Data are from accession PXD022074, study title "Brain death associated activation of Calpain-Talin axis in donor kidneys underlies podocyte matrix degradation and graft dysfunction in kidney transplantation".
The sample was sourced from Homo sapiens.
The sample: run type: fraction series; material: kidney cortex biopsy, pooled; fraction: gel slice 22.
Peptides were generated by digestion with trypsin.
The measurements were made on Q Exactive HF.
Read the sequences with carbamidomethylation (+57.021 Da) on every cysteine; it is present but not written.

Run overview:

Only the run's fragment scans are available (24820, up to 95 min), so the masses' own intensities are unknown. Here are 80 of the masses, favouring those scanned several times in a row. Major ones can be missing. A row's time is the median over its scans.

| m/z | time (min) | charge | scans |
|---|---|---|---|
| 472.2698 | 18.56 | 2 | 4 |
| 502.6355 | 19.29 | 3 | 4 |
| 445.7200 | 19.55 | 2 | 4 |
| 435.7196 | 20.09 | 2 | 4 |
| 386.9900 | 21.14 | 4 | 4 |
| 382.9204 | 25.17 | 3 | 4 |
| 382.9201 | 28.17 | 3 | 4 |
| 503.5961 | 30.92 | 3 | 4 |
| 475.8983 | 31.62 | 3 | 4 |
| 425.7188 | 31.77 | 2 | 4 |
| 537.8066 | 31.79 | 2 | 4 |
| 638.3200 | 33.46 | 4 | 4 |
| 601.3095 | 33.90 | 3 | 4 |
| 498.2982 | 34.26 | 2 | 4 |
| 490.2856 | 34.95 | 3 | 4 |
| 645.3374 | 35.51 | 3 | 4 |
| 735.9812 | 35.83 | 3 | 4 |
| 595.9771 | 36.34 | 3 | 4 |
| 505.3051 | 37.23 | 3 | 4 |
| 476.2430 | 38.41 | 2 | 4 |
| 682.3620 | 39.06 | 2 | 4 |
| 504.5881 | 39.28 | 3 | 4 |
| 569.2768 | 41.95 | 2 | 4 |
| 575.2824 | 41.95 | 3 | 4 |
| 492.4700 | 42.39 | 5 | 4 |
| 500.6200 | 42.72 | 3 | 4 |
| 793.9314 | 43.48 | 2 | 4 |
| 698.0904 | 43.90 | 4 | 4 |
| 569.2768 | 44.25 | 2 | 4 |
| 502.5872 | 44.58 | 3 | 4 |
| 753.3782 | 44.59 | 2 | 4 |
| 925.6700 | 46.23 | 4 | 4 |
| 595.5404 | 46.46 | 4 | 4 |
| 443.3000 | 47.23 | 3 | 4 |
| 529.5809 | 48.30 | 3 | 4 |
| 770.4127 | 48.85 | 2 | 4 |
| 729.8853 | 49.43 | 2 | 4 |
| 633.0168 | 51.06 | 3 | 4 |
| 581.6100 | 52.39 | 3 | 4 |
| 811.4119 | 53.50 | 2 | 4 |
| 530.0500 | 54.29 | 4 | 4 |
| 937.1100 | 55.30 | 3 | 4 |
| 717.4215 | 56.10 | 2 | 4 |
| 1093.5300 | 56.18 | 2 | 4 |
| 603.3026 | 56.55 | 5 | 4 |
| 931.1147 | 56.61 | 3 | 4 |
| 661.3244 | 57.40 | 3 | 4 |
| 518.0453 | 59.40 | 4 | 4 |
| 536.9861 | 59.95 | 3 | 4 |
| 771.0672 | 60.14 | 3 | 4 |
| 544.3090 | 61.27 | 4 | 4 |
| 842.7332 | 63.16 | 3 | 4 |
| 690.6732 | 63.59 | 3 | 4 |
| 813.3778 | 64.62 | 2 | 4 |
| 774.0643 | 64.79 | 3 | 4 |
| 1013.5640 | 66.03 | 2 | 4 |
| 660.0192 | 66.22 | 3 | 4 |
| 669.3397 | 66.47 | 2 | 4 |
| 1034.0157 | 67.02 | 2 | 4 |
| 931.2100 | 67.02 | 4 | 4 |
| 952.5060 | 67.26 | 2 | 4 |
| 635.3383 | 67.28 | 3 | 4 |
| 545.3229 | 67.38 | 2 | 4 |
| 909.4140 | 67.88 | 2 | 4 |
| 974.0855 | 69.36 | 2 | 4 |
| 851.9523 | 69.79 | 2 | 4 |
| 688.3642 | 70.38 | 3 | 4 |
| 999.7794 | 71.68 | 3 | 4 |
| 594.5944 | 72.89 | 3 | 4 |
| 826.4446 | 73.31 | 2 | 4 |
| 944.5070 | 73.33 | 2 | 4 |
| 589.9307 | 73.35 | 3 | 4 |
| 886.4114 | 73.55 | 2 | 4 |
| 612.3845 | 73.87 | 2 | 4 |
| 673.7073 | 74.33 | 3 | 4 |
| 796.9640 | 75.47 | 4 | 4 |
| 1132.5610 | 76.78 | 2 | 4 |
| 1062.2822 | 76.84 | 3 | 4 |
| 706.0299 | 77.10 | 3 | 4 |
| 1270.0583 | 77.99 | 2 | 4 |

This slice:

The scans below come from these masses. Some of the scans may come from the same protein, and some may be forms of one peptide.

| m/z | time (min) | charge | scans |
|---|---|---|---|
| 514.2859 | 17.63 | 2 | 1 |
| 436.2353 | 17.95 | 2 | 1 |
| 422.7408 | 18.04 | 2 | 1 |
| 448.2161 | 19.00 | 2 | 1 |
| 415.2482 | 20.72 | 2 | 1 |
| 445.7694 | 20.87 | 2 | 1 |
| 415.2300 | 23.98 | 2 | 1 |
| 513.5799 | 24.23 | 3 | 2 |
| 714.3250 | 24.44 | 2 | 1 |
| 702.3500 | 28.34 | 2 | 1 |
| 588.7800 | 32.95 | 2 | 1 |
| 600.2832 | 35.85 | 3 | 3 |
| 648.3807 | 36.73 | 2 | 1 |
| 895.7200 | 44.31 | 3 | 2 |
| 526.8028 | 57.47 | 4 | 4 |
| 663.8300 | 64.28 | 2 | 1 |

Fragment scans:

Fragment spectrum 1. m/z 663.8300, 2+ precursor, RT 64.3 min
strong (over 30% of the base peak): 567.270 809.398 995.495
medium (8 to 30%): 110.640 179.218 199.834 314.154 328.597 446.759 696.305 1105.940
Rank 1: MSLSVLEGMGFR
Conf.: highly likely, 90%
Lower-ranked matches: nothing close
Source protein: Trafficking protein particle complex subunit 6A (TRAPPC6A, O75865)
Explained peaks: {"314.154": "b3-H2O", "567.270": "y5", "696.305": "y6", "809.398": "y7", "995.495": "y9"}

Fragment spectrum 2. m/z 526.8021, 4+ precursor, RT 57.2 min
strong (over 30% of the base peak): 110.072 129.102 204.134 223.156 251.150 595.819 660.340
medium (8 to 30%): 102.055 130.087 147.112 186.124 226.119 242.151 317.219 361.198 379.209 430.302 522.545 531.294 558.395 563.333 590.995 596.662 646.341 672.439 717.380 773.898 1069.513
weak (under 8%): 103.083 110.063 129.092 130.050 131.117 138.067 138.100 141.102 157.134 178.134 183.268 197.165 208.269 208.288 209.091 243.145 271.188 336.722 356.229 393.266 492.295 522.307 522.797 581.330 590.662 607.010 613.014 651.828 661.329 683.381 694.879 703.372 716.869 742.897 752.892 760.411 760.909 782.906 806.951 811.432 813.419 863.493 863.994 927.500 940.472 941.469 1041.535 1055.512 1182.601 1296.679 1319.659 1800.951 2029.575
Rank 1: HLQLAIRNDEELNKLLGK
Conf.: almost certain, 99%
Lower-ranked matches: nothing close
Source protein: Histone H2A type 1-D (H2AC7, P20671) (or a close relative)
Explained peaks: {"102.055": "imm E", "110.072": "imm H", "129.102": "y1-H2O", "130.087": "y1-NH3", "147.112": "y1", "186.124": "y2-H2O", "204.134": "y2", "223.156": "a2", "242.151": "internal LQ", "243.145": "internal NK", "251.150": "b2", "271.188": "y5-NH3^2", "317.219": "y3", "336.722": "y6^2", "356.229": "internal LNK", "361.198": "b3-H2O", "379.209": "b3", "393.266": "y7^2", "430.302": "y4", "492.295": "b4", "522.307": "y9^2", "522.545": "parent-NH3^4", "522.797": "parent-NH3^4 iso1", "531.294": "b9^2", "558.395": "y5", "563.333": "b5", "595.819": "b10^2", "596.662": "b15^3", "651.828": "b11-NH3^2", "660.340": "b11^2", "672.439": "y6", "716.869": "b12^2", "773.898": "b13^2", "806.951": "y14^2", "863.493": "y15^2", "863.994": "y15^2 iso1", "1319.659": "b11"}

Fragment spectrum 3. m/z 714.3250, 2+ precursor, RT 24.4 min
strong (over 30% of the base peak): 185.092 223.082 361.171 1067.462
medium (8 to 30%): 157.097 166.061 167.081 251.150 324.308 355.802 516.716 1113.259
Rank 1: [+27.9949]-HGLSEKGDSQPSAS
Conf.: less likely, 35%
Lower-ranked matches: something unlisted, more likely than not, 65%
Source protein: OCIA domain-containing protein 2 (OCIAD2, Q56VL3), if the peptide is right
Explained peaks: {"157.097": "internal PS-CO", "166.061": "b1", "167.081": "internal PS-H2O", "185.092": "internal PS", "223.082": "b2", "361.171": "y4", "1067.462": "b10"}

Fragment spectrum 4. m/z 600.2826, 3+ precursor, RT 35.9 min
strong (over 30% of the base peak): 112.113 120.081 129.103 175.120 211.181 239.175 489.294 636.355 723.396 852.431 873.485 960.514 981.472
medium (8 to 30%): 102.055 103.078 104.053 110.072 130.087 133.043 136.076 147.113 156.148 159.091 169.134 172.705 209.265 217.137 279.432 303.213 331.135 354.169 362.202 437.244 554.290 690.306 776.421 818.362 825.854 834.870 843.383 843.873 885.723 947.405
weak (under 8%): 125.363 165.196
Rank 1: IMRECQEESFWKR
Conf.: almost certain, 99%
Lower-ranked matches: nothing close
Source protein: OCIA domain-containing protein 2 (OCIAD2, Q56VL3)
Explained peaks: {"102.055": "imm E", "104.053": "imm M", "120.081": "imm F", "133.043": "imm C(cam)", "159.091": "imm W", "175.120": "y1", "217.137": "a2", "303.213": "y2", "362.202": "y5^2", "489.294": "y3", "636.355": "y4", "690.306": "b5", "723.396": "y5", "818.362": "b6", "834.870": "y12-NH3^2", "843.383": "y12^2", "852.431": "y6", "947.405": "b7", "981.472": "y7"}

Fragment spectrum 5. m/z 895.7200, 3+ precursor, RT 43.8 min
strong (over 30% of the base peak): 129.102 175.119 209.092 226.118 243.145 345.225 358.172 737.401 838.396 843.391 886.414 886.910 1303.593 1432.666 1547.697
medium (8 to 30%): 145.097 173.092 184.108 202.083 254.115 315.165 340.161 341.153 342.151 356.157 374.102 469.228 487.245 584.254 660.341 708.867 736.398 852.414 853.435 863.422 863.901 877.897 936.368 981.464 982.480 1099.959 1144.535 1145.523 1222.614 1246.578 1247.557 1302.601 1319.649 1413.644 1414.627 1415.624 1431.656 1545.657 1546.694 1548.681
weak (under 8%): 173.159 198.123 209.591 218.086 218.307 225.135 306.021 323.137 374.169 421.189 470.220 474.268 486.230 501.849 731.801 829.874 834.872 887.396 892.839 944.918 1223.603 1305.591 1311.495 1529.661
Rank 1: TASNIIDVSAADSQ[+0.9840]GM[+15.9949]EQHEYMDR
Conf.: about even, 55%
Lower-ranked matches: TASNIIDVSAADSQGM[+15.9949]EQ[+0.9840]HEYMDR, less likely, 25%; something unlisted, less likely, 20%
Positional isomers that this scan does not fully resolve.
Source protein: Ragulator complex protein LAMTOR1 (LAMTOR1, Q6IAA8), if the peptide is right
Explained peaks for the first candidate: {"145.097": "a2", "173.092": "b2", "175.119": "y1", "356.157": "b4-H2O", "374.169": "b4", "421.189": "y3", "470.220": "b5-NH3", "487.245": "b5", "584.254": "y4", "892.839": "y15^2", "936.368": "y16^2", "1099.959": "y19^2", "1311.495": "y10", "1413.644": "b15-H2O", "1414.627": "b15-NH3", "1415.624": "b15-NH3 iso1", "1431.656": "b15"}

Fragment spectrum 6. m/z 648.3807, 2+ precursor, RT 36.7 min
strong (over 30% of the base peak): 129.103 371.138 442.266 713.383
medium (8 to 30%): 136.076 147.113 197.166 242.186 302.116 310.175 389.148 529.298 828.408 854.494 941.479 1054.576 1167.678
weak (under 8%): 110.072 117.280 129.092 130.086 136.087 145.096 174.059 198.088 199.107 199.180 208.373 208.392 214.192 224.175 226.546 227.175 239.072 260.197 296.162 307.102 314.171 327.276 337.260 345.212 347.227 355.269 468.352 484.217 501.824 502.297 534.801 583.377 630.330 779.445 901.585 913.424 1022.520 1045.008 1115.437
Rank 1: KLLLDPSSPPTK
Conf.: almost certain, 99%
Lower-ranked matches: nothing close
Source protein: Ragulator complex protein LAMTOR1 (LAMTOR1, Q6IAA8)
Explained peaks: {"129.103": "y1-H2O", "130.086": "y1-NH3", "147.113": "y1", "199.107": "internal PT", "199.180": "internal LL-CO", "214.192": "a2", "224.175": "b2-H2O", "227.175": "internal LL", "242.186": "b2", "296.162": "internal PPT", "327.276": "a3", "337.260": "b3-H2O", "345.212": "y3", "355.269": "b3", "442.266": "y4", "468.352": "b4", "529.298": "y5", "583.377": "b5", "713.383": "y7", "828.408": "y8", "854.494": "b8", "941.479": "y9", "1054.576": "y10"}

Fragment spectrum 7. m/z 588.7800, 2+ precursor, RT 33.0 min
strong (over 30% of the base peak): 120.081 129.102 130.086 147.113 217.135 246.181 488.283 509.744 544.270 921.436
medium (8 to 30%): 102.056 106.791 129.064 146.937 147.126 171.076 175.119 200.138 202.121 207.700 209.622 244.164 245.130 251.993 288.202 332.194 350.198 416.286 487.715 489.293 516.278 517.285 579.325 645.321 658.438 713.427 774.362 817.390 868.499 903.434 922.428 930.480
Rank 1: GTPFETPDQGK
Conf.: almost certain, 99%
Lower-ranked matches: nothing close
Source protein: ORM1-like protein 1 (ORMDL1, Q9P0S3) (or a close relative)
Explained peaks: {"102.056": "imm E", "120.081": "imm F", "129.102": "y1-H2O", "130.086": "y1-NH3", "147.113": "y1", "332.194": "y3", "509.744": "y9^2", "544.270": "y5", "645.321": "y6", "774.362": "y7", "903.434": "y8-H2O", "921.436": "y8"}

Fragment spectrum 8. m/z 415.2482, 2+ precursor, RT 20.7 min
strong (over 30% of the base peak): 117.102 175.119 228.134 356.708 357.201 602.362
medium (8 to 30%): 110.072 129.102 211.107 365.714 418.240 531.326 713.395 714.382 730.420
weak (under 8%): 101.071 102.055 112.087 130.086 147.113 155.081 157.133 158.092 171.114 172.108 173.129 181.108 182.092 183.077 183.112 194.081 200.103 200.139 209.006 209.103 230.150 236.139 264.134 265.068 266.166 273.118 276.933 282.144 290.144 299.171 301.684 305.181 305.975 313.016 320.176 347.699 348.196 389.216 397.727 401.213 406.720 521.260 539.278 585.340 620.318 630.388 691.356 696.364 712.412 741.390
Rank 1: VQALKDR
Conf.: almost certain, 99%
Lower-ranked matches: nothing close
Source protein: U6 snRNA-associated Sm-like protein LSm1 (LSM1, O15116)
Explained peaks: {"101.071": "imm Q", "112.087": "imm R-NH3", "158.092": "y1-NH3", "172.108": "internal QA-CO", "175.119": "y1", "200.103": "internal QA", "200.139": "a2", "211.107": "b2-NH3", "228.134": "b2", "266.166": "y4^2", "273.118": "y2-NH3", "282.144": "b3-NH3", "290.144": "y2", "299.171": "b3", "301.684": "y5^2", "356.708": "y6-H2O^2", "357.201": "y6-NH3^2", "365.714": "y6^2", "401.213": "y3-NH3", "418.240": "y3", "531.326": "y4", "585.340": "y5-NH3", "602.362": "y5", "712.412": "y6-H2O", "713.395": "y6-NH3", "730.420": "y6"}

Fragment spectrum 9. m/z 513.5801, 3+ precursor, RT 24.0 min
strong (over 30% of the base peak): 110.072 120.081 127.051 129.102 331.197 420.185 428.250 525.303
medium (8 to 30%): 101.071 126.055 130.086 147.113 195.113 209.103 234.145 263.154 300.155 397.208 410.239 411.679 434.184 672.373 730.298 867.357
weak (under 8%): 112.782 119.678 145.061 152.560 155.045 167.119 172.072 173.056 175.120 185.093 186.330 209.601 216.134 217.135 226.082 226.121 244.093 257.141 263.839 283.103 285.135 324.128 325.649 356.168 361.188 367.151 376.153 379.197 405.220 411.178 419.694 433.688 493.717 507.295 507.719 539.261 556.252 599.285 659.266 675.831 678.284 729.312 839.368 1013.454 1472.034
Rank 1: GN[+0.9840]QDKDAHFPPPSK
Conf.: more likely than not, 70%
Lower-ranked matches: GNQ[+0.9840]DKDAHFPPPSK, less likely, 20%
Positional isomers that this scan does not fully resolve.
Source protein: OCIA domain-containing protein 2 (OCIAD2, Q56VL3)
Explained peaks for the first candidate: {"101.071": "imm Q", "110.072": "imm H", "120.081": "imm F", "129.102": "y1-H2O", "130.086": "y1-NH3", "145.061": "a2", "147.113": "y1", "155.045": "b2-H2O", "167.119": "internal PP-CO", "173.056": "b2", "185.093": "internal PS", "195.113": "internal PP", "209.103": "internal AH", "216.134": "y2-H2O", "234.145": "y2", "244.093": "internal N[+0.9840]Q", "257.141": "internal HF-CO", "263.154": "y5^2", "283.103": "b3-H2O", "285.135": "internal HF", "324.128": "internal DAH", "331.197": "y3", "379.197": "internal PPPS", "405.220": "y7^2", "410.239": "y4-H2O", "428.250": "y4", "434.184": "b8^2", "507.295": "y5-H2O", "507.719": "b9^2", "525.303": "y5", "556.252": "b10^2", "659.266": "b6", "672.373": "y6", "730.298": "b7", "839.368": "a8", "867.357": "b8"}

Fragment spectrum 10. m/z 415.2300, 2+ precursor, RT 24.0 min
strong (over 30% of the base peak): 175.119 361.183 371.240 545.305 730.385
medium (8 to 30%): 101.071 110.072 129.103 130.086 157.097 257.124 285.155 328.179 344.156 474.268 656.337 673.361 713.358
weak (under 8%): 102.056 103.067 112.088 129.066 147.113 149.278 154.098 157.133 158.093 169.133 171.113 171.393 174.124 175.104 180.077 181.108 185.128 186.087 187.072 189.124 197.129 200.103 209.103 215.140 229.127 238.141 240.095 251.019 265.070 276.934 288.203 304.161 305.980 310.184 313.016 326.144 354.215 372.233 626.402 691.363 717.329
Rank 1: VGQALGER
Conf.: almost certain, 99%
Lower-ranked matches: nothing close
Source protein: Trafficking protein particle complex subunit 6A (TRAPPC6A, O75865)
Explained peaks: {"101.071": "imm Q", "102.056": "imm E", "112.088": "imm R-NH3", "129.103": "a2", "157.097": "b2", "157.133": "internal AL-CO", "158.093": "y1-NH3", "171.113": "internal LG", "175.119": "y1", "185.128": "internal AL", "186.087": "internal GQ", "187.072": "internal GE", "200.103": "internal QA", "229.127": "y4-NH3^2", "257.124": "internal GQA", "285.155": "b3", "304.161": "y2", "328.179": "y6-H2O^2", "344.156": "y3-NH3", "361.183": "y3", "474.268": "y4", "545.305": "y5", "656.337": "y6-NH3", "673.361": "y6", "713.358": "y7-NH3", "730.385": "y7"}

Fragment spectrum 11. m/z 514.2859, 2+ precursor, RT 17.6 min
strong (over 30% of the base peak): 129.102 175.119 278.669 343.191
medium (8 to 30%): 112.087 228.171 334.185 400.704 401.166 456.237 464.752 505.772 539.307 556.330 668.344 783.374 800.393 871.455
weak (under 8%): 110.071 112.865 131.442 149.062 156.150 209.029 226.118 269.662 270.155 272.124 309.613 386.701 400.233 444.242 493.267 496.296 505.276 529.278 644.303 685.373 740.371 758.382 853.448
Rank 1: VKDEPQRR
Conf.: almost certain, 98%
Lower-ranked matches: nothing close
Source protein: High mobility group nucleosome-binding domain-containing protein 4 (HMGN4, O00479) (or a close relative)
Explained peaks: {"112.087": "imm R-NH3", "175.119": "y1", "226.118": "internal PQ", "228.171": "b2", "270.155": "y4-NH3^2", "278.669": "y4^2", "334.185": "y5-H2O^2", "400.704": "y6^2", "456.237": "y7-NH3^2", "464.752": "y7^2", "505.276": "parent-H2O^2", "505.772": "parent-NH3^2", "539.307": "y4-NH3", "556.330": "y4", "668.344": "y5-NH3", "685.373": "y5", "783.374": "y6-NH3", "800.393": "y6", "853.448": "b7"}

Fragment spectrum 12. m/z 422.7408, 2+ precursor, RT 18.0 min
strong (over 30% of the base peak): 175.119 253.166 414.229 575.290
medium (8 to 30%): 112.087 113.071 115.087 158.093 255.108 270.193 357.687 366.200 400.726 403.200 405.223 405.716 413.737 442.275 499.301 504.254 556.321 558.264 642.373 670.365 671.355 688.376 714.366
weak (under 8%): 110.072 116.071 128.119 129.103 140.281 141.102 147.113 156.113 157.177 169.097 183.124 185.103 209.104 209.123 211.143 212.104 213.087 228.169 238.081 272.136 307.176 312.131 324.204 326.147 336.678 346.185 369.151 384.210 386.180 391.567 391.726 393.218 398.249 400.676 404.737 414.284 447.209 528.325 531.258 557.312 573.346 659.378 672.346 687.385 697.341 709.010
Rank 1: LRATGGNR
Conf.: almost certain, 99%
Lower-ranked matches: nothing close
Source protein: Small ribosomal subunit protein uS11 (RPS14, P62263)
Explained peaks: {"112.087": "imm R-NH3", "158.093": "y1-NH3", "175.119": "y1", "253.166": "b2-NH3", "270.193": "b2", "272.136": "y2-NH3", "324.204": "b3-NH3", "346.185": "y3", "357.687": "y7-NH3^2", "366.200": "y7^2", "386.180": "y4-NH3", "413.737": "parent-H2O^2", "414.229": "parent-NH3^2", "414.284": "a4", "442.275": "b4", "499.301": "b5", "504.254": "y5", "528.325": "a6", "556.321": "b6", "558.264": "y6-NH3", "575.290": "y6", "642.373": "a7", "670.365": "b7", "714.366": "y7-NH3"}

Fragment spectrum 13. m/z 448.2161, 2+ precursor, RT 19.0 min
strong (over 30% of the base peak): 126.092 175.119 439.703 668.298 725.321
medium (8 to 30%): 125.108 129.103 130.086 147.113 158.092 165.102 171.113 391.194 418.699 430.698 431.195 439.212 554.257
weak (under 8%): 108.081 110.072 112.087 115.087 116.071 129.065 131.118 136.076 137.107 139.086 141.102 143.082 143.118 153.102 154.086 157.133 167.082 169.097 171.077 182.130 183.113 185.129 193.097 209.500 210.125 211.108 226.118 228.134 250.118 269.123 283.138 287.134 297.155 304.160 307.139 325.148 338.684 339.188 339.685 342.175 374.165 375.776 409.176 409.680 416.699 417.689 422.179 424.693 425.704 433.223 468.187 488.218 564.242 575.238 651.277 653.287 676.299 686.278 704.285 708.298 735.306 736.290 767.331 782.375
Rank 1: [+42.0106]-KGNYSER
Conf.: highly likely, 90%
Lower-ranked matches: nothing close
Source protein: Histone H2A type 1-D (H2AC7, P20671) (or a close relative)
Explained peaks: {"112.087": "imm R-NH3", "136.076": "imm Y", "143.118": "a1", "158.092": "y1-NH3", "171.113": "b1", "175.119": "y1", "210.125": "b2-H2O", "211.108": "b2-NH3", "228.134": "b2", "269.123": "y4-NH3^2", "287.134": "y2-NH3", "304.160": "y2", "325.148": "b3-NH3", "342.175": "b3", "374.165": "y3-NH3", "391.194": "y3", "439.212": "parent-H2O^2", "439.703": "parent-NH3^2", "488.218": "b4-NH3", "554.257": "y4", "651.277": "y5-NH3", "668.298": "y5", "704.285": "b6-NH3", "708.298": "y6-NH3", "725.321": "y6"}

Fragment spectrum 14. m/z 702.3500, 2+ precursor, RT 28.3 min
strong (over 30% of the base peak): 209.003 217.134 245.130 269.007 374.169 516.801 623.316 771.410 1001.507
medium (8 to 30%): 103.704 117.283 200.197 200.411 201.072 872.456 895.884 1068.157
Against scan 7, this peptide measures about 227.14 Da heavier. Shifted by that mass, divided by the ion's charge: that scan's y5 to 771.410 (y7 here), y6 to 872.456 (y8 here), y7 to 1001.507 (y9 here), y9^2 to 623.316 (y11^2 here).
Rank 1: GTPFETPDQGKAR
Conf.: highly likely, 90%
Lower-ranked matches: nothing close
Source protein: ORM1-like protein 1 (ORMDL1, Q9P0S3) (or a close relative)
Explained peaks: {"374.169": "internal PFE", "623.316": "y11^2", "771.410": "y7", "872.456": "y8", "1001.507": "y9"}

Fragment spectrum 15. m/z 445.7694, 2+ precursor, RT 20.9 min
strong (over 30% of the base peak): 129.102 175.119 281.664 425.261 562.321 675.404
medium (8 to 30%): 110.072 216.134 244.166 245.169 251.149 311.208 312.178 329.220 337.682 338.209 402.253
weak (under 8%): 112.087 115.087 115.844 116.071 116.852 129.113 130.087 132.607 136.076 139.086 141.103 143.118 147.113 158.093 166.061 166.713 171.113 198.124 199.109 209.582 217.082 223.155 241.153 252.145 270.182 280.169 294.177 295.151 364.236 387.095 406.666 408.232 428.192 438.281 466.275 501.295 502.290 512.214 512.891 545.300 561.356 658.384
Rank 1: SKLHIHR
Conf.: almost certain, 99%
Lower-ranked matches: nothing close
Source protein: OCIA domain-containing protein 2 (OCIAD2, Q56VL3)
Explained peaks: {"110.072": "imm H", "112.087": "imm R-NH3", "129.113": "imm R", "158.093": "y1-NH3", "175.119": "y1", "198.124": "b2-H2O", "199.109": "b2-NH3", "216.134": "b2", "223.155": "internal LH-CO", "251.149": "internal LH", "281.664": "y4^2", "295.151": "y2-NH3", "311.208": "b3-H2O", "312.178": "y2", "329.220": "b3", "338.209": "y5^2", "364.236": "internal LHI", "402.253": "y6^2", "408.232": "y3-NH3", "425.261": "y3", "438.281": "a4", "466.275": "b4", "501.295": "internal LHIH", "545.300": "y4-NH3", "561.356": "b5-H2O", "562.321": "y4", "658.384": "y5-NH3", "675.404": "y5"}

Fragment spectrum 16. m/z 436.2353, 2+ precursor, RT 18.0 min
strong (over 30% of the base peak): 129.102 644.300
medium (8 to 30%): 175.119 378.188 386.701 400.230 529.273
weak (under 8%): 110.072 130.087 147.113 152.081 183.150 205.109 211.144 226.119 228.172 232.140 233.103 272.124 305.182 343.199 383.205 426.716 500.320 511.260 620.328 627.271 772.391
Against scan 11, this peptide measures about 156.10 Da lighter. Shared peaks include scan 11's b2 and y1. Shifted by that mass, divided by the ion's charge: scan 11's y4 to 400.230 (y3 here), y5 to 529.273 (y4 here), y6 to 644.300 (y5 here), y7^2 to 386.701 (y6^2 here).
Rank 1: VKDEPQR
Conf.: almost certain, 99%
Lower-ranked matches: nothing close
Source protein: High mobility group nucleosome-binding domain-containing protein 4 (HMGN4, O00479) (or a close relative)
Explained peaks: {"175.119": "y1", "211.144": "b2-NH3", "226.119": "internal PQ", "228.172": "b2", "343.199": "b3", "378.188": "y6-NH3^2", "383.205": "y3-NH3", "386.701": "y6^2", "400.230": "y3", "511.260": "y4-H2O", "529.273": "y4", "627.271": "y5-NH3", "644.300": "y5", "772.391": "y6"}

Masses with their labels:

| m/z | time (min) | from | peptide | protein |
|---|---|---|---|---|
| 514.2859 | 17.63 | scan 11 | VKDEPQRR | HMGN4 (or a close relative) |
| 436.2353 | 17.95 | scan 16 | VKDEPQR | HMGN4 (or a close relative) |
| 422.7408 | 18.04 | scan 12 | LRATGGNR | RPS14 |
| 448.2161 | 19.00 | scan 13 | [+42.0106]-KGNYSER | H2AC7 (or a close relative) |
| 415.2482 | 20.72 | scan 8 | VQALKDR | LSM1 |
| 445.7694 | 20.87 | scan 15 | SKLHIHR | OCIAD2 |
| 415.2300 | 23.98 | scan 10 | VGQALGER | TRAPPC6A |
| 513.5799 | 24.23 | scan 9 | GN[+0.9840]QDKDAHFPPPSK (site uncertain) | OCIAD2 |
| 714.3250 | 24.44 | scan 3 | [+27.9949]-HGLSEKGDSQPSAS (only a guess) | OCIAD2, if the peptide is right |
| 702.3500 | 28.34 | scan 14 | GTPFETPDQGKAR | ORMDL1 (or a close relative) |
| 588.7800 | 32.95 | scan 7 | GTPFETPDQGK | ORMDL1 (or a close relative) |
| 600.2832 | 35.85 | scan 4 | IMRECQEESFWKR | OCIAD2 |
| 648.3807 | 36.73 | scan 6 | KLLLDPSSPPTK | LAMTOR1 |
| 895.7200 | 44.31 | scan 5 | TASNIIDVSAADSQ[+0.9840]GM[+15.9949]EQHEYMDR (uncertain) | LAMTOR1, if the peptide is right |
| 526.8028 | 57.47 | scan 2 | HLQLAIRNDEELNKLLGK | H2AC7 (or a close relative) |
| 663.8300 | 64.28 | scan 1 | MSLSVLEGMGFR | TRAPPC6A |

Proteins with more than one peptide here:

- Scans 1 and 10: 2 peptides of Trafficking protein particle complex subunit 6A (TRAPPC6A, O75865). These scans cover residues 32-51 of its 159 residues.
- Scans 2 and 13: 2 peptides of Histone H2A type 1-D (H2AC7, P20671). These scans cover residues 37-43 and 83-100 of its 130 residues. Each could also come from a close relative.
- Scans 4, 9 and 15: 3 peptides of OCIA domain-containing protein 2 (OCIAD2, Q56VL3). These scans cover residues 8-21, 30-36 and 42-54 of its 154 residues. Scan 3 may belong here too.
- Scans 7 and 14: 2 peptides of ORM1-like protein 1 (ORMDL1, Q9P0S3). These scans cover residues 69-81 of its 153 residues. Each could also come from a close relative.
- Scans 11 and 16: 2 peptides of High mobility group nucleosome-binding domain-containing protein 4 (HMGN4, O00479). These scans cover residues 17-24 of its 90 residues. Each could also come from a close relative.